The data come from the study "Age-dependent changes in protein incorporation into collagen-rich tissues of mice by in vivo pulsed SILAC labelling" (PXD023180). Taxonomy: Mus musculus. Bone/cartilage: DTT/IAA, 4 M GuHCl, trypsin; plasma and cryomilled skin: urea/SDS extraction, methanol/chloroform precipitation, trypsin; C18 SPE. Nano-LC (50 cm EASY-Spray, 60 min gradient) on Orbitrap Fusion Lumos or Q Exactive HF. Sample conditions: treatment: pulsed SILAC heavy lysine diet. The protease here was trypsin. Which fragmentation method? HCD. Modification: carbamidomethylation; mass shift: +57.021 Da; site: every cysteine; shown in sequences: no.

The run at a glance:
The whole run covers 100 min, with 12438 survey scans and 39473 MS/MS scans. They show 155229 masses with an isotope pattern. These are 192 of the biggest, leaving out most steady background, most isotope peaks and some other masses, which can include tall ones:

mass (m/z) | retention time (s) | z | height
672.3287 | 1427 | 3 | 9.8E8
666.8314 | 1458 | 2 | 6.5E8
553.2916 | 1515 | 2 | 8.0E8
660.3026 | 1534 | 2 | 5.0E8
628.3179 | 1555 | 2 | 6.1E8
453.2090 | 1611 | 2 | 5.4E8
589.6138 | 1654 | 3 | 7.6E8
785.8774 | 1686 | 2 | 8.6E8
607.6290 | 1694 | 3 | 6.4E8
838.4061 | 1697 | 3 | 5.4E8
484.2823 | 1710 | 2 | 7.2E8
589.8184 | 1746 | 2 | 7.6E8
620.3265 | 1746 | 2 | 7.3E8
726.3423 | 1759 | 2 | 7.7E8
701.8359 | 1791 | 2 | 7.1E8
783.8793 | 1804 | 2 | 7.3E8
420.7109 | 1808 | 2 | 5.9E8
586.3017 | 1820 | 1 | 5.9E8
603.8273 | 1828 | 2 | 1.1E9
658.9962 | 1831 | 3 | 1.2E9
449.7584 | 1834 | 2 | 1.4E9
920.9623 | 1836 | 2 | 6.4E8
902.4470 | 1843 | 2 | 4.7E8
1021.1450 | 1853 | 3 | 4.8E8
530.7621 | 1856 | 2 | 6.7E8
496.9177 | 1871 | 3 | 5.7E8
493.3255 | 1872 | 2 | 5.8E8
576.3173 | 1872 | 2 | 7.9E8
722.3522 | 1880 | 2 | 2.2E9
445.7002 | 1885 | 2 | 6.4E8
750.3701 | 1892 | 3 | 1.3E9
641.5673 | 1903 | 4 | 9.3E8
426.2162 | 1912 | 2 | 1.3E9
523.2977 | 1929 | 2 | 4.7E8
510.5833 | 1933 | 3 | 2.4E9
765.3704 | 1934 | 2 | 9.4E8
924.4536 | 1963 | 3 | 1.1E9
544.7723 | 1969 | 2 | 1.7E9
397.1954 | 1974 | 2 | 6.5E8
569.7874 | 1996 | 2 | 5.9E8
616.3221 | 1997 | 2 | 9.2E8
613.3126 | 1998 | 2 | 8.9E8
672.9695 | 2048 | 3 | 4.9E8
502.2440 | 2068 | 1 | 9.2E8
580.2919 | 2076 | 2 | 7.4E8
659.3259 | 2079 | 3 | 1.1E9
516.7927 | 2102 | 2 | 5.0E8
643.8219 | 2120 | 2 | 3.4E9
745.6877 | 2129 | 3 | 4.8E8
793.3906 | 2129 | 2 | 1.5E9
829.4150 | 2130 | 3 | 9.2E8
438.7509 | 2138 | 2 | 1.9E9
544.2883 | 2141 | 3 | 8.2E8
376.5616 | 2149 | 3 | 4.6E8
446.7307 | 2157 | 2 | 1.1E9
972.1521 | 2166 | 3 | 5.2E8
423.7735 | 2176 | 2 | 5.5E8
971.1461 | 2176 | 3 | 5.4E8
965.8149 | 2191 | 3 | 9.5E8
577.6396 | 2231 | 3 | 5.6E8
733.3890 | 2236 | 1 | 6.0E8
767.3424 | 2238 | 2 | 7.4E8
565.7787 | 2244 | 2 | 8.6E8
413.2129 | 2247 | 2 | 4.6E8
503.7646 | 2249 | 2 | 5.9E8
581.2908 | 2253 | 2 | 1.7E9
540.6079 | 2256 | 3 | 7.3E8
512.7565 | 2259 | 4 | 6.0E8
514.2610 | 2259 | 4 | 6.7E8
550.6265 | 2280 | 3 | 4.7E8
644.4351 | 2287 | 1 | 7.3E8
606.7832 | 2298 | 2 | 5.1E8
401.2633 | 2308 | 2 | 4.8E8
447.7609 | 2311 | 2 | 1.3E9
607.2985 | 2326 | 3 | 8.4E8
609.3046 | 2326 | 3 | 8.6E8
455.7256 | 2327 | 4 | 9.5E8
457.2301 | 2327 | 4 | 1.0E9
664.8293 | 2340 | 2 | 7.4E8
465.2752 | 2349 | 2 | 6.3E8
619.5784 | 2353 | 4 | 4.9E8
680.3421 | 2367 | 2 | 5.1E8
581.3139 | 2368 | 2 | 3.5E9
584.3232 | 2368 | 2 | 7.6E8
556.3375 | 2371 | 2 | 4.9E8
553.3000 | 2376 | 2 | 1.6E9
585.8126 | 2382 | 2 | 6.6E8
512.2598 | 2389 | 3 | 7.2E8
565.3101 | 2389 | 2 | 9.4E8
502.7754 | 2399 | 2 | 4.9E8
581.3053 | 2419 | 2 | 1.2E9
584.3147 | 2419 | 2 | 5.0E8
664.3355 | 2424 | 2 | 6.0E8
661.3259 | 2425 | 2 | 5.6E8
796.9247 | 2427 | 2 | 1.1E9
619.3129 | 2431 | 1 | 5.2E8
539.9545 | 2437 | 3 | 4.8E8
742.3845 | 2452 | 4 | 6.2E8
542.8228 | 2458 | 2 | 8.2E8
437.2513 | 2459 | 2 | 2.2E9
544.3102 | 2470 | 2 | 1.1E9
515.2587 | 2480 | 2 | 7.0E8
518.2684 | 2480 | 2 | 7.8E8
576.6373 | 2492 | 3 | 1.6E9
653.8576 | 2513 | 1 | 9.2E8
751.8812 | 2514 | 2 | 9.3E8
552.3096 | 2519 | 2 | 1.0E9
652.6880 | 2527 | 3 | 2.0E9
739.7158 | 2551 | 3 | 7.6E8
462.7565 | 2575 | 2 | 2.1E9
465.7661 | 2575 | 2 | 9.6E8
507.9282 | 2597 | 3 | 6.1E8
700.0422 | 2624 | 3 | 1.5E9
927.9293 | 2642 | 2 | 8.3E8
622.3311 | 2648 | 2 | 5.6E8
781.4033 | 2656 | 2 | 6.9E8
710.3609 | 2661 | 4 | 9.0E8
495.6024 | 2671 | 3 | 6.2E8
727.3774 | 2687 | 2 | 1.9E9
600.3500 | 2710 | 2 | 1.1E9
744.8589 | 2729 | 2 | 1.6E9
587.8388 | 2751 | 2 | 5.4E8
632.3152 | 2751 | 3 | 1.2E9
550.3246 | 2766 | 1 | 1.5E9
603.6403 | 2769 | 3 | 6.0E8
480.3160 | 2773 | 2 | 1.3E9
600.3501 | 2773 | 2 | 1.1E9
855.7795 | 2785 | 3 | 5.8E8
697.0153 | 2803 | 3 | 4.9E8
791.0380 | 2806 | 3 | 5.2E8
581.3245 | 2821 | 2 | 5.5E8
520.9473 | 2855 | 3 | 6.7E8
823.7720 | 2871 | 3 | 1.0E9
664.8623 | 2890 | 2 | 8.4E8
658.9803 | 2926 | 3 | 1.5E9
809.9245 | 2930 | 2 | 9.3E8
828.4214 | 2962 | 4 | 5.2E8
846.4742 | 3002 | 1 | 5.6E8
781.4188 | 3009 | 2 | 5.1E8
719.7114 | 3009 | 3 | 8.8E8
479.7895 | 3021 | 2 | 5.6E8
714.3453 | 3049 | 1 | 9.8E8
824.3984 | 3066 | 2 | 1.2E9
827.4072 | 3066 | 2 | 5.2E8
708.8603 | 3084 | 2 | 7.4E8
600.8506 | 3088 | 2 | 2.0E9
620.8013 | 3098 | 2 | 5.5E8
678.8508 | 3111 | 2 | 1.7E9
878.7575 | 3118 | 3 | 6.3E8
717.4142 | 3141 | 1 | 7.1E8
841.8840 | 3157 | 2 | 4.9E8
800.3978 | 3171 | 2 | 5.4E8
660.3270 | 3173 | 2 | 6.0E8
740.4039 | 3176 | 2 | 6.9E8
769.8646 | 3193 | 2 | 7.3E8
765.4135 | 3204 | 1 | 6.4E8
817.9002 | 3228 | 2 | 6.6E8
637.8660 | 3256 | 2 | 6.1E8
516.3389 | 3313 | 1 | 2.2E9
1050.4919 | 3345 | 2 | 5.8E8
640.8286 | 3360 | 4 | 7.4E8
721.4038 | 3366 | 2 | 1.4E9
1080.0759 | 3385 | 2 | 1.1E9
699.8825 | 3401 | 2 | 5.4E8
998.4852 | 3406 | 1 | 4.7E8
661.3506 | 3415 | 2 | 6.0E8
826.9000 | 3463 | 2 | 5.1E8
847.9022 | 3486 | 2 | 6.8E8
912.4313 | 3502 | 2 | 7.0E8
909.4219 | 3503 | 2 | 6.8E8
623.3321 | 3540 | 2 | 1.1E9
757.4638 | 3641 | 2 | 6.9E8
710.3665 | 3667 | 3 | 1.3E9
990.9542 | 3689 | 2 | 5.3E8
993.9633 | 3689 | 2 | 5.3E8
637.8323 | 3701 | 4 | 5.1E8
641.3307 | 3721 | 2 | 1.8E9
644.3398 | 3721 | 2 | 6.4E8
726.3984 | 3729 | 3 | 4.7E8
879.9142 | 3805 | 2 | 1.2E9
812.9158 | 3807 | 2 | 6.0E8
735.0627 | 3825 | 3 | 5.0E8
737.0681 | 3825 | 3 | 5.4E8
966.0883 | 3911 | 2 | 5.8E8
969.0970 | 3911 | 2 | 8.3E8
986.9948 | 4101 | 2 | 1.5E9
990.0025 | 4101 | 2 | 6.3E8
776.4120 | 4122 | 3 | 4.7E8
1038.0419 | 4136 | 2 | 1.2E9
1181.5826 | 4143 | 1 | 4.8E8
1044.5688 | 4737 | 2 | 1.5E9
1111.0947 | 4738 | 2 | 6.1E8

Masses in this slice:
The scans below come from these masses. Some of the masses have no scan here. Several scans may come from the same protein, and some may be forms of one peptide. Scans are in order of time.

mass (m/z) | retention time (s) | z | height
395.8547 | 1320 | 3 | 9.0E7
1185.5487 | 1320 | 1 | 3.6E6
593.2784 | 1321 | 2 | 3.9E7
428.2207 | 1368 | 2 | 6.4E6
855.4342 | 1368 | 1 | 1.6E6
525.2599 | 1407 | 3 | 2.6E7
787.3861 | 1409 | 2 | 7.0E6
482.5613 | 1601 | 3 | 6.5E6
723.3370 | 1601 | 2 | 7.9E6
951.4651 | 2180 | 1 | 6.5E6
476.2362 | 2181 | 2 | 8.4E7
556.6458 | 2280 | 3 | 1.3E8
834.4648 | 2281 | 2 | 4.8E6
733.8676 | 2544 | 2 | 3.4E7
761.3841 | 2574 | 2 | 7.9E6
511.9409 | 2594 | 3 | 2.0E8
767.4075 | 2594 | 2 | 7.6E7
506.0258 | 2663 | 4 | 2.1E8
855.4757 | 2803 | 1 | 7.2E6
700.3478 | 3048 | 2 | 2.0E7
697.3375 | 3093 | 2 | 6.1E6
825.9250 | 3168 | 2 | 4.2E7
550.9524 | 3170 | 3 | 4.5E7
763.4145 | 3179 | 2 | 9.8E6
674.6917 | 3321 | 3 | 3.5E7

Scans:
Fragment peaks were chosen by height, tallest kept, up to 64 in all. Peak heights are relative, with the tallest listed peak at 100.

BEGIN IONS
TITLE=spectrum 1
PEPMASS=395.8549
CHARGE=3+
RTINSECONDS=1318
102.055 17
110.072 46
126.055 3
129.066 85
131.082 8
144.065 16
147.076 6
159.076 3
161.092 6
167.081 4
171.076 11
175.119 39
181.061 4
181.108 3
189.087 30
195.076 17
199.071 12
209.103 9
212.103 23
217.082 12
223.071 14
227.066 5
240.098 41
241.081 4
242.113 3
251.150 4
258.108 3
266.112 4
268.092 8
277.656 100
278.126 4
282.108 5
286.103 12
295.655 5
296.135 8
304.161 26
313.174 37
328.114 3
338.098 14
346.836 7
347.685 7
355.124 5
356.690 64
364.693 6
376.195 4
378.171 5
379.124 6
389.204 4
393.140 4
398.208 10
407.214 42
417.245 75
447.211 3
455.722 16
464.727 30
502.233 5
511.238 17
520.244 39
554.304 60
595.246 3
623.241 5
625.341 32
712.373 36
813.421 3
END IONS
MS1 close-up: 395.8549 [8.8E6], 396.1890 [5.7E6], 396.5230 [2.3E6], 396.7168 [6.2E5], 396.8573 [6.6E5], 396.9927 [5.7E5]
Peak identities: {"y1 +R": 175.119, "y2 +E": 304.161, "y3 +L": 417.245, "y4 +H": 554.304, "y4^2": 277.656, "y5 +A": 625.341, "y5^2": 313.174, "y6 +S": 712.373, "y6^2": 356.690, "y7 +T": 813.421, "y7^2": 407.214, "y8^2 +D": 464.727, "b2 +EQ": 258.108, "y6-H2O^2": 347.685, "y7-H2O^2": 398.208, "y8-H2O^2": 455.722, "y9-NH3^2": 520.244, "b2-H2O": 240.098, "b2-NH3": 241.081, "b3-H2O": 355.124, "a1": 102.055, "int. SA-CO": 131.082, "int. SA": 159.076, "int. TS-CO": 161.092, "int. TS-H2O": 171.076, "int. AH-CO": 181.108, "int. TS": 189.087, "int. DT-H2O": 199.071, "int. AH": 209.103, "int. DT": 217.082, "int. HL": 251.150, "int. SAH-H2O": 278.126, "int. SAH": 296.135, "imm(H)": 110.072}
Ranking: {"EQDTSAHLER": "very high, 99%"}

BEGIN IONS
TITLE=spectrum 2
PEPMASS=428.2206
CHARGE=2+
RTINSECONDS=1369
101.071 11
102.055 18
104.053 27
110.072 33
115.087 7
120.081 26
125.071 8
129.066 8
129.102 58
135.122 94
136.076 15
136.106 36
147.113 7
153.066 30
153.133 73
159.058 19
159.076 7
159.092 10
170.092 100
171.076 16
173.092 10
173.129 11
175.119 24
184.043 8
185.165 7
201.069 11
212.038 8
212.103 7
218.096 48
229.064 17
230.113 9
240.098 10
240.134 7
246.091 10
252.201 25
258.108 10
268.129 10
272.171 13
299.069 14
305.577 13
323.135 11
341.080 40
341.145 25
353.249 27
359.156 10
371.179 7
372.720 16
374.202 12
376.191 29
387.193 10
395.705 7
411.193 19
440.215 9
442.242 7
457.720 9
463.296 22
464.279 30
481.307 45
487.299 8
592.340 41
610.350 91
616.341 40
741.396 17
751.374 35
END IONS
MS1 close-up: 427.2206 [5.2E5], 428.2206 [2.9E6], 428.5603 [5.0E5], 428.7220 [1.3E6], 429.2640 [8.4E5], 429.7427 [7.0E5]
Peak identities: {"y1 +K(+6)": 153.133, "y2 +V": 252.201, "y3 +T": 353.249, "y4 +Q": 481.307, "y5 +E": 610.350, "y6 +M": 741.396, "b2 +NM": 246.091, "y1-H2O": 135.122, "y1-NH3": 136.106, "y4-H2O": 463.296, "y4-NH3": 464.279, "y5-H2O": 592.340, "b2-NH3": 229.064, "a2": 218.096, "int. EQT-H2O": 341.145, "int. EQT": 359.156, "imm(Q)": 101.071, "imm(E)": 102.055, "imm(M)": 104.053}
Ranking: {"NMEQTVK(+6)": "very high, 99%"}

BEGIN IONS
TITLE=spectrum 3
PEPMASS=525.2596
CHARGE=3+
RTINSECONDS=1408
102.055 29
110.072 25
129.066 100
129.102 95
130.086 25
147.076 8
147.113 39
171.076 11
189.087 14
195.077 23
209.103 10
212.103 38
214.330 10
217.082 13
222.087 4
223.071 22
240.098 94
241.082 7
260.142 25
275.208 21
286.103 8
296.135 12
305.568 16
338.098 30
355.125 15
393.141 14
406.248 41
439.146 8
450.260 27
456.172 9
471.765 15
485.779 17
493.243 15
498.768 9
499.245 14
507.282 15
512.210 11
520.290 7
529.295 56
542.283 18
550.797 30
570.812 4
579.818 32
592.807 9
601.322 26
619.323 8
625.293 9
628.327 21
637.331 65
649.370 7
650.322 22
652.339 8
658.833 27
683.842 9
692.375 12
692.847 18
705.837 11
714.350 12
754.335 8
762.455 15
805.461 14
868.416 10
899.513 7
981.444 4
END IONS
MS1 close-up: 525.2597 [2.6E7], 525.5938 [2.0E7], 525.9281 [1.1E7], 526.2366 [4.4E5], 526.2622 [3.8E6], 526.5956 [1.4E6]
Against scan 1, the neutral mass is about 388.21 Da heavier. Moved by the same mass, divided by the ion's charge: scan 1's y2 to 692.375 (y5 here), y3 to 805.461 (y6 here), y4^2 to 471.765 (y7^2 here), y5^2 to 507.282 (y8^2 here), y6^2 to 550.797 (y9^2 here).
Peak identities: {"y1 +K": 147.113, "y2 +K": 275.208, "y3 +M": 406.248, "y5 +ER(cit)": 692.375, "y6 +L": 805.461, "y7^2 +H": 471.765, "y8^2 +A": 507.282, "y9^2 +S": 550.797, "y10^2 +T": 601.322, "y11^2 +D": 658.833, "y1-H2O": 129.102, "y1-NH3": 130.086, "y8-NH3^2": 498.768, "y9-NH3^2": 542.283, "y10-NH3^2": 592.807, "y11-NH3^2": 650.322, "y12-NH3^2": 714.350, "b2-H2O": 240.098, "b2-NH3": 241.082, "b3-H2O": 355.125, "b4-H2O": 456.172, "a1": 102.055, "int. SAH": 296.135, "imm(H)": 110.072}
Ranking: {"EQDTSAHLER(cit)MKK": "high, 90%"}

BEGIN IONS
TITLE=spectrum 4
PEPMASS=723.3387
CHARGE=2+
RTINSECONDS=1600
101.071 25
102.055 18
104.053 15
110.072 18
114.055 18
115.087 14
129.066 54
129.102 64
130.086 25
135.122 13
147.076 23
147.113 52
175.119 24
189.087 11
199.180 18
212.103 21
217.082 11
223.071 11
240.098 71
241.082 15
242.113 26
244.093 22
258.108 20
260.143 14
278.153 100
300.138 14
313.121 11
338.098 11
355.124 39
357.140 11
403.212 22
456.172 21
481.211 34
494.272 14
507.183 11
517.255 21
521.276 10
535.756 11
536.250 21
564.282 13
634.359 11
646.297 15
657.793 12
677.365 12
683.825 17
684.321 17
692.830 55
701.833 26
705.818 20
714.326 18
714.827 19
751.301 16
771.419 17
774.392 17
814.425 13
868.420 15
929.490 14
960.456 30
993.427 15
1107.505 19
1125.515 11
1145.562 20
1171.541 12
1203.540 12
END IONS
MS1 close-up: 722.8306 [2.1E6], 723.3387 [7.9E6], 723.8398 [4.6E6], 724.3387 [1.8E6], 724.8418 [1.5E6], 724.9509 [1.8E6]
Relative to scan 3, the neutral mass is about 128.09 Da lighter. Recurring here: scan 3's y1. Moved by the same mass: that scan's y3 to 278.153 (y2 here), y5 to 564.282 (y4 here), y6 to 677.365 (y5 here).
Peak identities: {"y1 +K": 147.113, "y2 +M": 278.153, "y4 +ER(cit)": 564.282, "y5 +L": 677.365, "y6 +H": 814.425, "b2 +EQ": 258.108, "y1-H2O": 129.102, "y1-NH3": 130.086, "y2-H2O": 260.143, "y10-NH3": 1171.541, "b2-H2O": 240.098, "b2-NH3": 241.082, "b3-H2O": 355.124, "b4-H2O": 456.172, "b7-H2O": 751.301, "b9-H2O": 993.427, "a1": 102.055, "precursor-H2O^2": 714.326, "precursor-NH3^2": 714.827, "imm(Q)": 101.071, "imm(M)": 104.053, "imm(H)": 110.072}
Ranking: {"EQDTSAHLER(cit)MK": "high, 90%"}

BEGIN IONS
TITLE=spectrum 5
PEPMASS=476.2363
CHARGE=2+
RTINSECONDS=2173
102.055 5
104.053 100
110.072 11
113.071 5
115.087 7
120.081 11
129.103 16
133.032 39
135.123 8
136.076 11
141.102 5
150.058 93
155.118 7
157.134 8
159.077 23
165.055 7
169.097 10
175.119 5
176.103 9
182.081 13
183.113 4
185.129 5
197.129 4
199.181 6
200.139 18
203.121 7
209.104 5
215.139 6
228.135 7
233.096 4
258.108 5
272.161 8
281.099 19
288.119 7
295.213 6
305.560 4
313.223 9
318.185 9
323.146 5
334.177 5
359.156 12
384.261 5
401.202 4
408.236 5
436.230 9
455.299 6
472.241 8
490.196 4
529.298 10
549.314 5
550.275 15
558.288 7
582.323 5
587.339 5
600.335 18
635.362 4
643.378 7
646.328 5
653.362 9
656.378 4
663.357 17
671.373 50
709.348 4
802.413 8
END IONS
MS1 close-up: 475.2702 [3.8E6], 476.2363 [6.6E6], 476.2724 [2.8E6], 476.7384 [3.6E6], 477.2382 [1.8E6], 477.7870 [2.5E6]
Peak identities: {"y1 +M": 150.058, "y2 +M": 281.099, "b2 +KA": 200.139, "b3 +I": 313.223, "b5 +TD": 529.298, "b6 +A": 600.335, "b7 +A": 671.373, "b8 +M": 802.413, "b2-NH3": 183.113, "b3-H2O": 295.213, "b6-H2O": 582.323, "b7-H2O": 653.362, "a7": 643.378, "int. AI-CO": 157.134, "int. AI": 185.129, "int. IT-H2O": 197.129, "int. IT": 215.139, "int. DAA": 258.108, "int. TDA": 288.119, "int. TDAA": 359.156, "int. AITD": 401.202, "imm(M)": 104.053}
Ranking: {"KAITDAAMM": "very high, 99%"}

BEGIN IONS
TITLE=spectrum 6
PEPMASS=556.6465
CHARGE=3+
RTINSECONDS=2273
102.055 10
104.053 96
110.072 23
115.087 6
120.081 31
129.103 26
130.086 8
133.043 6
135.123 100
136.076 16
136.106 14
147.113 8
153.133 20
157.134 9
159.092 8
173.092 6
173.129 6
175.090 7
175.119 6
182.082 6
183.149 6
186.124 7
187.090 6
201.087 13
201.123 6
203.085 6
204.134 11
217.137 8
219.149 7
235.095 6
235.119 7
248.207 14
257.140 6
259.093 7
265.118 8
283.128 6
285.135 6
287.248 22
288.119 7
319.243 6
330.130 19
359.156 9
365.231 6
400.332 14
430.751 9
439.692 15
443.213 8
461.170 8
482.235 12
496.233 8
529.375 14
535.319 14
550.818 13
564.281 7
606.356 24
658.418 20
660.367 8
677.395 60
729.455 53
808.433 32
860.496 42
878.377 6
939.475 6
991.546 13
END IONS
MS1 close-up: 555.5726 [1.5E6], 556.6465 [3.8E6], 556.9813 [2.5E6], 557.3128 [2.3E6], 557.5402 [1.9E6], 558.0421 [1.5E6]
Peak identities: {"y1 +K(+6)": 153.133, "y2 +K(+6)": 287.248, "y3 +L": 400.332, "y4 +E": 529.375, "y5 +E": 658.418, "y6 +A": 729.455, "y6^2": 365.231, "y7 +M": 860.496, "y7^2": 430.751, "b3 +K(+6)AI": 319.243, "b5 +TD": 535.319, "b6 +A": 606.356, "b7 +A": 677.395, "b8 +M": 808.433, "b9 +M": 939.475, "y1-H2O": 135.123, "y1-NH3": 136.106, "b7-NH3": 660.367, "int. AE-CO": 173.092, "int. AM-CO": 175.090, "int. AE": 201.087, "int. AM": 203.085, "int. LK(+6)": 248.207, "int. EE": 259.093, "int. TDA": 288.119, "int. AEE": 330.130, "int. TDAA": 359.156, "int. AEEL": 443.213, "int. MAEE": 461.170, "imm(E)": 102.055, "imm(M)": 104.053}
Ranking: {"K(+6)AITDAAMMAEELK(+6)K(+6)": "very high, 99%"}

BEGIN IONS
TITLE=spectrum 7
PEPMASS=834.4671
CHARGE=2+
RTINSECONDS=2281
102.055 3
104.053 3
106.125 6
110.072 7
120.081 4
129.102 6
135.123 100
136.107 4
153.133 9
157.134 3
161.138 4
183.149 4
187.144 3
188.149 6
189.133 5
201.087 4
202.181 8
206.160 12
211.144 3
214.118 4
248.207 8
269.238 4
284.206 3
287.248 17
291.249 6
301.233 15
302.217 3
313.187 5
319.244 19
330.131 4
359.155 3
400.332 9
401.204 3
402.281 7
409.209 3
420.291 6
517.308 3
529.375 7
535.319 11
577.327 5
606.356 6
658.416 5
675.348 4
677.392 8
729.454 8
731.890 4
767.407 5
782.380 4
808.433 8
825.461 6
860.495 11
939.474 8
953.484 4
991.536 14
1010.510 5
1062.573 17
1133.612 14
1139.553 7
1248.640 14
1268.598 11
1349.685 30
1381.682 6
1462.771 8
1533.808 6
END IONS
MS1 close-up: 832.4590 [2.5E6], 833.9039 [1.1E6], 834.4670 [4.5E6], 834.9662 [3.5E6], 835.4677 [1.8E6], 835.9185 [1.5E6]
The same neutral mass as scan 6, in a different charge state and at about the same time. The peaks in common include scan 6's b9, y1, y2, y3, y4, y5, y6 and y7.
Peak identities: {"y1 +K(+6)": 153.133, "y2 +K(+6)": 287.248, "y3 +L": 400.332, "y4 +E": 529.375, "y5 +E": 658.416, "y6 +A": 729.454, "y7 +M": 860.495, "y8 +M": 991.536, "y9 +A": 1062.573, "y10 +A": 1133.612, "y11 +D": 1248.640, "y12 +T": 1349.685, "y12^2": 675.348, "y13 +I": 1462.771, "y13^2": 731.890, "y14 +A": 1533.808, "y14^2": 767.407, "b2 +K(+6)A": 206.160, "b3 +I": 319.244, "b4 +T": 420.291, "b5 +D": 535.319, "b6 +A": 606.356, "b7 +A": 677.392, "b8 +M": 808.433, "b9 +M": 939.474, "b10 +A": 1010.510, "b11 +E": 1139.553, "b12 +E": 1268.598, "b13 +L": 1381.682, "y1-H2O": 135.123, "y1-NH3": 136.107, "y2-H2O": 269.238, "b2-H2O": 188.149, "b2-NH3": 189.133, "b3-H2O": 301.233, "b3-NH3": 302.217, "b4-H2O": 402.281, "b5-H2O": 517.308, "a3": 291.249, "precursor-H2O^2": 825.461, "int. AE": 201.087, "int. LK(+6)": 248.207, "int. AEE": 330.131, "int. TDAA": 359.155, "int. AITD": 401.204, "imm(E)": 102.055, "imm(M)": 104.053}
Ranking: {"K(+6)AITDAAMMAEELK(+6)K(+6)": "very high, 99%"}

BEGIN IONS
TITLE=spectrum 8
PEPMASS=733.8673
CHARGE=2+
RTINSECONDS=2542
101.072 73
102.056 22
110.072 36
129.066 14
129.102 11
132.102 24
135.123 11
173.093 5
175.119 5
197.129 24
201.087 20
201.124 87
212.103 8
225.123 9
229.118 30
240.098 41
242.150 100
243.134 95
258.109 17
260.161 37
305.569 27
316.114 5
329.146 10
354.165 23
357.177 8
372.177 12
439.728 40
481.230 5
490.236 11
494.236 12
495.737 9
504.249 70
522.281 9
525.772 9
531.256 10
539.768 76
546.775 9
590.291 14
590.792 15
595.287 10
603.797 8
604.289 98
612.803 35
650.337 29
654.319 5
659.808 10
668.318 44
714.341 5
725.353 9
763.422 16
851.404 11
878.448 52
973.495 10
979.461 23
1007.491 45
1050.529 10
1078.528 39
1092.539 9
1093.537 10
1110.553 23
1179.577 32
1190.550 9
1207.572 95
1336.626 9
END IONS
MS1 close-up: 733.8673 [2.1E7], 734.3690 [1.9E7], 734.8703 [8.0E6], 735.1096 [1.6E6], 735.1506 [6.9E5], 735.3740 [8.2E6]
Peak identities: {"y1 +L": 132.102, "y2 +Q": 260.161, "y8": 973.495, "y9 +H": 1110.553, "b2 +DL": 229.118, "b3 +Q": 357.177, "b4 +H": 494.236, "b5 +R": 650.337, "b6 +L": 763.422, "b7 +D": 878.448, "b7^2": 439.728, "b8 +E": 1007.491, "b8^2": 504.249, "b9 +A": 1078.528, "b9^2": 539.768, "b10 +E": 1207.572, "b10^2": 604.289, "b11^2 +Q": 668.318, "y2-H2O": 242.150, "y2-NH3": 243.134, "y3-NH3": 372.177, "y9-H2O": 1092.539, "y9-NH3": 1093.537, "y9-H2O^2": 546.775, "b8-NH3^2": 495.737, "b9-NH3^2": 531.256, "b10-NH3": 1190.550, "b10-H2O^2": 595.287, "b11-NH3^2": 659.808, "a2": 201.124, "a9": 1050.529, "a10": 1179.577, "precursor-NH3^2": 725.353, "int. EA-CO": 173.093, "int. EA": 201.087, "int. EQ-H2O": 240.098, "int. EQ": 258.109, "int. DEA": 316.114, "int. AEQ": 329.146, "int. HRLD": 522.281, "imm(Q)": 101.072, "imm(E)": 102.056, "imm(H)": 110.072}
Ranking: {"DLQHRLDEAEQL": "low, 50%", "DLQHRLDEAEQI": "low, 50%"}
The sequence fits with Ile and with Leu.

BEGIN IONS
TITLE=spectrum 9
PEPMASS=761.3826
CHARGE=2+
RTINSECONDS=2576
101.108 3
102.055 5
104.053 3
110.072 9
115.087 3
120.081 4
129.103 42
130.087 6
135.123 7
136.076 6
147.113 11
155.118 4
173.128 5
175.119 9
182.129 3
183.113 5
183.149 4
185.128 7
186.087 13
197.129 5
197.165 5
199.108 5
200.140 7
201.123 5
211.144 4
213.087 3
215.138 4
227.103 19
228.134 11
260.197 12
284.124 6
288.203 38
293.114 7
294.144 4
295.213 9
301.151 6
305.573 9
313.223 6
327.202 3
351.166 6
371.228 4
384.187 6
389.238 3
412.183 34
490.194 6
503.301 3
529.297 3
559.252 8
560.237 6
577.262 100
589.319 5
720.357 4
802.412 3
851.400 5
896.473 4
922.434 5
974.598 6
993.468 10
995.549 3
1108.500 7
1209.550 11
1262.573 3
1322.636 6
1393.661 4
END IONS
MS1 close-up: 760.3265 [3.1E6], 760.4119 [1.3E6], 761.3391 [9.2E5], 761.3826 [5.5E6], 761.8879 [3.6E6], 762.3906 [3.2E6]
Relative to scan 5, the neutral mass is about 570.29 Da heavier. Shared peaks include scan 5's b2, b3, b5 and b8. Shifted by that mass: scan 5's y1 to 720.357 (y6 here), y2 to 851.400 (y7 here).
Peak identities: {"y1 +K": 147.113, "y2 +L": 260.197, "y3 +E": 389.238, "y5 +AE": 589.319, "y6 +M": 720.357, "y7 +M": 851.400, "y8 +A": 922.434, "y9 +A": 993.468, "y10 +D": 1108.500, "y11 +T": 1209.550, "y12 +I": 1322.636, "y13 +A": 1393.661, "b2 +KA": 200.140, "b3 +I": 313.223, "b5 +TD": 529.297, "b8 +AAM": 802.412, "b12": 1262.573, "y1-H2O": 129.103, "y1-NH3": 130.087, "y3-H2O": 371.228, "b2-H2O": 182.129, "b2-NH3": 183.113, "b3-H2O": 295.213, "a1": 101.108, "imm(E)": 102.055, "imm(M)": 104.053}
Ranking: {"KAITDAAMMAEELK": "very high, 99%"}

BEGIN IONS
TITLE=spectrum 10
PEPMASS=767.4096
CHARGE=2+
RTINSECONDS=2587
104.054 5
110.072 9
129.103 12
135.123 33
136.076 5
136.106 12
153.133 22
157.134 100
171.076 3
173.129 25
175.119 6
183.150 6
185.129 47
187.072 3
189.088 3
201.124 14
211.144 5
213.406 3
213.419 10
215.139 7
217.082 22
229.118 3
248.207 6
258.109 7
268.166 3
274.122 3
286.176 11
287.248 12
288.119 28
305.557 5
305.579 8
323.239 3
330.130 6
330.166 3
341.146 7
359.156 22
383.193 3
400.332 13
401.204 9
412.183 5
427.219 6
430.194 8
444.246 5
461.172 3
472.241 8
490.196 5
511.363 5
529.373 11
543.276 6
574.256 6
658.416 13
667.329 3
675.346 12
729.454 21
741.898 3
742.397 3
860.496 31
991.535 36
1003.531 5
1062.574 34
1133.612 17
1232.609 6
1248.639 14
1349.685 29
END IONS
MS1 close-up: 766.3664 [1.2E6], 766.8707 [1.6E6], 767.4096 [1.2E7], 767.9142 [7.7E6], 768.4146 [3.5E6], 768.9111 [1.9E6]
Relative to scan 6, the neutral mass is about 134.11 Da lighter. Shared peaks include scan 6's y1, y2, y3, y4, y5, y6 and y7. Moved by the same mass: scan 6's b3 to 185.129 (b2 here), b5 to 401.204 (b4 here), b6 to 472.241 (b5 here), b7 to 543.276 (b6 here).
Peak identities: {"y1 +K(+6)": 153.133, "y2 +K(+6)": 287.248, "y3 +L": 400.332, "y4 +E": 529.373, "y5 +E": 658.416, "y6 +A": 729.454, "y7 +M": 860.496, "y8 +M": 991.535, "y9 +A": 1062.574, "y10 +A": 1133.612, "y11 +D": 1248.639, "y12 +T": 1349.685, "y12^2": 675.346, "b2 +AI": 185.129, "b3 +T": 286.176, "b4 +D": 401.204, "b5 +A": 472.241, "b6 +A": 543.276, "y1-H2O": 135.123, "y1-NH3": 136.106, "y4-H2O": 511.363, "b3-H2O": 268.166, "b4-H2O": 383.193, "a2": 157.134, "a5": 444.246, "int. DA": 187.072, "int. TD-CO": 189.088, "int. IT": 215.139, "int. TD": 217.082, "int. LK(+6)": 248.207, "int. DAA": 258.109, "int. AAM": 274.122, "int. TDA": 288.119, "int. AEE": 330.130, "int. ITD": 330.166, "int. TDAA": 359.156, "int. MAEE": 461.172, "imm(M)": 104.054}
Ranking: {"AITDAAMMAEELK(+6)K(+6)": "very high, 99%"}

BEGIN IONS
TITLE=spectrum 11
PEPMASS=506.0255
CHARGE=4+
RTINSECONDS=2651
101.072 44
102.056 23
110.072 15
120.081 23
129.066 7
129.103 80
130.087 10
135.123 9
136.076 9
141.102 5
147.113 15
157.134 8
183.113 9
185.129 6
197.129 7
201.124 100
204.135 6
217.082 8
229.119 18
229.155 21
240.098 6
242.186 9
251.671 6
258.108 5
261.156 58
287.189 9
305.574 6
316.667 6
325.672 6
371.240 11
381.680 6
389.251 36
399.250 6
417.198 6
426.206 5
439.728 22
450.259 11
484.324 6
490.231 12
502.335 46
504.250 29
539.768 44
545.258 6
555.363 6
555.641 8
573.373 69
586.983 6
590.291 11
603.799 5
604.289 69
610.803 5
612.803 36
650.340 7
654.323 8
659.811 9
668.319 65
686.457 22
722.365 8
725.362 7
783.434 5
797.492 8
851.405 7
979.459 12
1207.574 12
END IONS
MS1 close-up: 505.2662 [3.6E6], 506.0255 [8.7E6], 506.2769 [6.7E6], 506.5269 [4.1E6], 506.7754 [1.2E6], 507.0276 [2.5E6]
Peak identities: {"y1 +K": 147.113, "y2 +G": 204.135, "y3 +G": 261.156, "y4 +K": 389.251, "y5 +L": 502.335, "y5^2": 251.671, "y6 +A": 573.373, "y6^2": 287.189, "y7 +L": 686.457, "y15^3": 555.641, "b2 +DL": 229.119, "b5 +QHR": 650.340, "b5^2": 325.672, "b7^2 +LD": 439.728, "b8^2 +E": 504.250, "b9^2 +A": 539.768, "b10 +E": 1207.574, "b10^2": 604.289, "b11^2 +Q": 668.319, "y1-H2O": 129.103, "y1-NH3": 130.087, "y4-H2O": 371.240, "y8-NH3": 797.492, "y8-NH3^2": 399.250, "b5-H2O^2": 316.667, "b11-NH3^2": 659.811, "a2": 201.124, "int. LA-CO": 157.134, "int. LA": 185.129, "int. EQ-H2O": 240.098, "int. LK": 242.186, "int. EQ": 258.108, "imm(Q)": 101.072, "imm(E)": 102.056, "imm(H)": 110.072}
Ranking: {"DLQHRLDEAEQLALKGGK": "low, 50%", "DLQHRLDEAEQIALKGGK": "low, 50%"}
The sequence fits with Ile and with Leu.

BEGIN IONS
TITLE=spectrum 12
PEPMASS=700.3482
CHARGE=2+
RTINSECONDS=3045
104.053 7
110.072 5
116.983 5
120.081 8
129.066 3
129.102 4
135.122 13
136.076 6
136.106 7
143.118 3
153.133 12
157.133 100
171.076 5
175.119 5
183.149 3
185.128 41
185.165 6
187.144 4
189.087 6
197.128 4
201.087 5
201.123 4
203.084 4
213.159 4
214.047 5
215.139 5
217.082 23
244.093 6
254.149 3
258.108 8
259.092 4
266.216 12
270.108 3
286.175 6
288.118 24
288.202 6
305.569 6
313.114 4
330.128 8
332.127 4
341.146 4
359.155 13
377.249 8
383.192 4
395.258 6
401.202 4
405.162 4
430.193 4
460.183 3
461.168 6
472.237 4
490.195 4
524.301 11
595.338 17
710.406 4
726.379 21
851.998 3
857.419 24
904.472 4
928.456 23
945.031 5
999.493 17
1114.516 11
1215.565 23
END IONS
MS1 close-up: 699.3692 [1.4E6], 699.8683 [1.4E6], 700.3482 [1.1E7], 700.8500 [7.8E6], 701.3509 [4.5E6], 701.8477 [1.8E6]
Compared with scan 10, this peptide measures about 134.12 Da lighter. The peaks in common include scan 10's b2, b3, b4, b5 and y1. Shifted by that mass: that scan's y3 to 266.216 (y2 here), y4 to 395.258 (y3 here), y5 to 524.301 (y4 here), y6 to 595.338 (y5 here), y7 to 726.379 (y6 here).
Peak identities: {"y1 +K(+6)": 153.133, "y2 +L": 266.216, "y3 +E": 395.258, "y4 +E": 524.301, "y5 +A": 595.338, "y6 +M": 726.379, "y7 +M": 857.419, "y8 +A": 928.456, "y9 +A": 999.493, "y10 +D": 1114.516, "y11 +T": 1215.565, "b2 +AI": 185.128, "b3 +T": 286.175, "b4 +D": 401.202, "b5 +A": 472.237, "y1-H2O": 135.122, "y1-NH3": 136.106, "y3-H2O": 377.249, "b4-H2O": 383.192, "a2": 157.133, "int. IT-CO": 187.144, "int. TD-CO": 189.087, "int. IT-H2O": 197.128, "int. AE": 201.087, "int. AM": 203.084, "int. IT": 215.139, "int. TD": 217.082, "int. DAA": 258.108, "int. EE": 259.092, "int. TDA-H2O": 270.108, "int. TDA": 288.118, "int. AEE": 330.128, "int. MAE": 332.127, "int. TDAA": 359.155, "int. AAMM": 405.162, "int. MAEE": 461.168, "imm(M)": 104.053}
Ranking: {"AITDAAMMAEELK(+6)": "very high, 99%"}

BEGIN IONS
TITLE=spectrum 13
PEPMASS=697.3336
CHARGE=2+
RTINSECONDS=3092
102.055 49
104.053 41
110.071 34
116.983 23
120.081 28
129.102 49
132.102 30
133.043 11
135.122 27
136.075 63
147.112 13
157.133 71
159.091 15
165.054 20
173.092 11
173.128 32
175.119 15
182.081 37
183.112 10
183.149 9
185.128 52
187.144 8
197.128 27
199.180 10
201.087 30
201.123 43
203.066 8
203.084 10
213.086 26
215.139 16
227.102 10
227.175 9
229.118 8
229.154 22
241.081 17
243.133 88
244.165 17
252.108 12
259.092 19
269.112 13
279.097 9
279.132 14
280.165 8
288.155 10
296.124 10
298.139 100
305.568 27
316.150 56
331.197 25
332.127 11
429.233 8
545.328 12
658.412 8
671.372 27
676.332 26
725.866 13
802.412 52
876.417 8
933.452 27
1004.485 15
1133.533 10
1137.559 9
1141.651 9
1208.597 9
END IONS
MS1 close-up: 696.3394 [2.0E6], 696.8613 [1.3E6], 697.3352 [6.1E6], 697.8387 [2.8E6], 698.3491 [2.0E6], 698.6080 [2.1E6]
Peak identities: {"y1 +L": 132.102, "b7": 671.372, "b8 +M": 802.412, "b9 +M": 933.452, "b10 +A": 1004.485, "b11 +E": 1133.533, "y2-H2O": 243.133, "b2-NH3": 183.112, "imm(E)": 102.055, "imm(M)": 104.053}
Ranking: {"KAITDAAMMAEEL": "high, 90%"}

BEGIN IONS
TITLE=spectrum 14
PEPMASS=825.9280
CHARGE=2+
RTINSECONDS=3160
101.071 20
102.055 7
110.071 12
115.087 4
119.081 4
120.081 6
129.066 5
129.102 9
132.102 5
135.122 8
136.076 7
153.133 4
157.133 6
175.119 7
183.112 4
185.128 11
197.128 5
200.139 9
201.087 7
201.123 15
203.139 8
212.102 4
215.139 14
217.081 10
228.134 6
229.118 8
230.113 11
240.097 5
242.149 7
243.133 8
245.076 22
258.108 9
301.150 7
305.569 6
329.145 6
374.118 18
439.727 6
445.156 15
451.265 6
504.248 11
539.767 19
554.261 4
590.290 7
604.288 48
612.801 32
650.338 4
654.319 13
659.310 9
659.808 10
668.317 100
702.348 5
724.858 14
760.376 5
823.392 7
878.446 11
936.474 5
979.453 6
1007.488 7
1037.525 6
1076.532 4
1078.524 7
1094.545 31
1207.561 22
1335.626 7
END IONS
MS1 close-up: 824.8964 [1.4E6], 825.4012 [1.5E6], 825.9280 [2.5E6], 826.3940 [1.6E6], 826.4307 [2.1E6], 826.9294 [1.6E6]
Peak identities: {"y1 +L": 132.102, "y2 +A": 203.139, "b2 +DL": 229.118, "b5 +QHR": 650.338, "b7 +LD": 878.446, "b7^2": 439.727, "b8 +E": 1007.488, "b8^2": 504.248, "b9 +A": 1078.524, "b9^2": 539.767, "b10 +E": 1207.561, "b10^2": 604.288, "b11 +Q": 1335.626, "b11^2": 668.317, "b12^2 +L": 724.858, "b13^2 +A": 760.376, "y2-H2O": 185.128, "b11-H2O^2": 659.310, "b11-NH3^2": 659.808, "a2": 201.123, "int. EA": 201.087, "int. DE-CO": 217.081, "int. EQ-CO": 230.113, "int. EQ-H2O": 240.097, "int. LQ": 242.149, "int. DE": 245.076, "int. EQ": 258.108, "int. AEQ": 329.145, "int. DEAE": 445.156, "imm(Q)": 101.071, "imm(E)": 102.055, "imm(H)": 110.071}
Ranking: {"DLQHRLDEAEQLAL": "low, 50%", "DLQHRLDEAEQIAL": "low, 50%"}
The sequence fits with Ile and with Leu.

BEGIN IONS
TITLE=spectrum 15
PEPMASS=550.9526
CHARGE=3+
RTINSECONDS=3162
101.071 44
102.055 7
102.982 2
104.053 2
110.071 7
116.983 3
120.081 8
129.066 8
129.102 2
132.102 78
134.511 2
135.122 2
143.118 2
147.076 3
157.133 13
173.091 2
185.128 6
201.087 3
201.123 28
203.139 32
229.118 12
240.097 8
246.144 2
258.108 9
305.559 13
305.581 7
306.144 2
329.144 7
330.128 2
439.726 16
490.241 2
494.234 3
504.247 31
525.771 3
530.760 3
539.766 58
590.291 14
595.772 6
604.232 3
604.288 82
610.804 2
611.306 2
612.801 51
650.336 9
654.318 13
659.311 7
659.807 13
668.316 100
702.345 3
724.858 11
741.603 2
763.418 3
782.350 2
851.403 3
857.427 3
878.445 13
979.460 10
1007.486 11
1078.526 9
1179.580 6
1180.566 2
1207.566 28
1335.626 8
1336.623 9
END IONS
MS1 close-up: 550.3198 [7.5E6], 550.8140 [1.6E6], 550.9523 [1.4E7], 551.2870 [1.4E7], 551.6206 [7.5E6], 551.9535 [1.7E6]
Peak identities: {"y1 +L": 132.102, "y2 +A": 203.139, "b2 +DL": 229.118, "b4 +QH": 494.234, "b5 +R": 650.336, "b6 +L": 763.418, "b7 +D": 878.445, "b7^2": 439.726, "b8 +E": 1007.486, "b8^2": 504.247, "b9 +A": 1078.526, "b9^2": 539.766, "b10 +E": 1207.566, "b10^2": 604.288, "b11 +Q": 1335.626, "b11^2": 668.316, "b12^2 +L": 724.858, "y2-H2O": 185.128, "b9-H2O^2": 530.760, "b10-NH3^2": 595.772, "b11-H2O^2": 659.311, "b11-NH3^2": 659.807, "a2": 201.123, "a10": 1179.580, "int. EA-CO": 173.091, "int. EA": 201.087, "int. EQ-H2O": 240.097, "int. EQ": 258.108, "int. AEQ": 329.144, "int. EAE": 330.128, "imm(Q)": 101.071, "imm(E)": 102.055, "imm(H)": 110.071, "b11 isotope": 1336.623}
Ranking: {"DLQHRLDEAEQLAL": "low, 50%", "DLQHRLDEAEQIAL": "low, 50%"}
The sequence fits with Ile and with Leu.

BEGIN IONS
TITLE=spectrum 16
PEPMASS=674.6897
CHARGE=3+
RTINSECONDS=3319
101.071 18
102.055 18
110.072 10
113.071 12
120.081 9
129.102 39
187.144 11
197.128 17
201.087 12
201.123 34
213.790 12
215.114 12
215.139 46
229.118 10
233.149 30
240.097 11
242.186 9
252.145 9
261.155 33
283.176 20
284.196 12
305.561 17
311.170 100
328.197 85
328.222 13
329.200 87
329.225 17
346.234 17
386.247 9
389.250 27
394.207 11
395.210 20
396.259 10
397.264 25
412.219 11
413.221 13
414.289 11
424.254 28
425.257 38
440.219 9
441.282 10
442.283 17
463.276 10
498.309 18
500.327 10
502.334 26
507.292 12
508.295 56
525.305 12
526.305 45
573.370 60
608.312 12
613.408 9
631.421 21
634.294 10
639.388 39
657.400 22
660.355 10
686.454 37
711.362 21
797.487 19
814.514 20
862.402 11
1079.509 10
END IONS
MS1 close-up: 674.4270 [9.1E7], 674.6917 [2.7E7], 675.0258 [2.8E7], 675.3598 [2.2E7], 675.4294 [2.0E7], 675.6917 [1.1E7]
Peak identities: {"y3 +GGK": 261.155, "y4 +K": 389.250, "y5 +L": 502.334, "y6 +A": 573.370, "y7 +L": 686.454, "y8 +Q": 814.514, "b2 +DL": 229.118, "b7^2": 440.219, "b9 +EA": 1079.509, "y1-H2O": 129.102, "y8-NH3": 797.487, "y9-H2O^2": 463.276, "b5-NH3": 634.294, "b7-NH3": 862.402, "a2": 201.123, "imm(Q)": 101.071, "imm(E)": 102.055, "imm(H)": 110.072}
Ranking: {"DLQHR(cit)LDEAEQLALKGGK": "low, 40%", "DLQHR(cit)LDEAEQIALKGGK": "low, 40%"}
The sequence fits with Ile and with Leu.

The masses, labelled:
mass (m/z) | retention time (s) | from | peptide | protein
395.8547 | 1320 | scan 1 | EQDTSAHLER | Myh4 (or a close relative)
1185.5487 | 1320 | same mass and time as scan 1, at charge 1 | EQDTSAHLER | Myh4 (or a close relative)
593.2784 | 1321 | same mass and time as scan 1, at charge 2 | EQDTSAHLER | Myh4 (or a close relative)
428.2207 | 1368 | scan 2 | NMEQTVK(+6) | Myh4 (or a close relative)
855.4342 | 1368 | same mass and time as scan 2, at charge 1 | NMEQTVK(+6) | Myh4 (or a close relative)
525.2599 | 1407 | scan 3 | EQDTSAHLER(cit)MKK | Myh4 (or a close relative)
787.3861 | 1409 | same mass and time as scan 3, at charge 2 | EQDTSAHLER(cit)MKK | Myh4 (or a close relative)
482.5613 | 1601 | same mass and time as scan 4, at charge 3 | EQDTSAHLER(cit)MK | Myh4 (or a close relative)
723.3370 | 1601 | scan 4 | EQDTSAHLER(cit)MK | Myh4 (or a close relative)
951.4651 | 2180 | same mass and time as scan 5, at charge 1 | KAITDAAMM | Myh4 (or a close relative)
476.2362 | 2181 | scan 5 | KAITDAAMM | Myh4 (or a close relative)
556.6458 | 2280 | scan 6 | K(+6)AITDAAMMAEELK(+6)K(+6) | Myh4 (or a close relative)
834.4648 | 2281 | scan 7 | K(+6)AITDAAMMAEELK(+6)K(+6) | Myh4 (or a close relative)
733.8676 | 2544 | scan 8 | DLQHRLDEAEQL (I or L uncertain) | Myh4 (or a close relative)
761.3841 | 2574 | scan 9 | KAITDAAMMAEELK | Myh4 (or a close relative)
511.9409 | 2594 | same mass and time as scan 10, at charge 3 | AITDAAMMAEELK(+6)K(+6) | Myh4 (or a close relative)
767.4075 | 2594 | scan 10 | AITDAAMMAEELK(+6)K(+6) | Myh4 (or a close relative)
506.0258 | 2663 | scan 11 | DLQHRLDEAEQLALKGGK (I or L uncertain) | Myh4 (or a close relative)
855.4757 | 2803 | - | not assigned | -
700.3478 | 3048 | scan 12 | AITDAAMMAEELK(+6) | Myh4 (or a close relative)
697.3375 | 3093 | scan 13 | KAITDAAMMAEEL | Myh4 (or a close relative)
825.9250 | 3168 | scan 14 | DLQHRLDEAEQLAL (I or L uncertain) | Myh4 (or a close relative)
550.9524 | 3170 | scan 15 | DLQHRLDEAEQLAL (I or L uncertain) | Myh4 (or a close relative)
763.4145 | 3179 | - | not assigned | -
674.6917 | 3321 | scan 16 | DLQHR(cit)LDEAEQLALKGGK (I or L uncertain) | Myh4 (or a close relative)

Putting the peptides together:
- Scans 1, 2, 3, 4, 5, 6, 7, 8, 9, 10, 11, 12, 13, 14, 15 and 16: 13 peptides of Myosin-4 (Myh4, Q5SX39). These scans cover residues 1761-1813 of its 1939 residues. Each could also come from a close relative.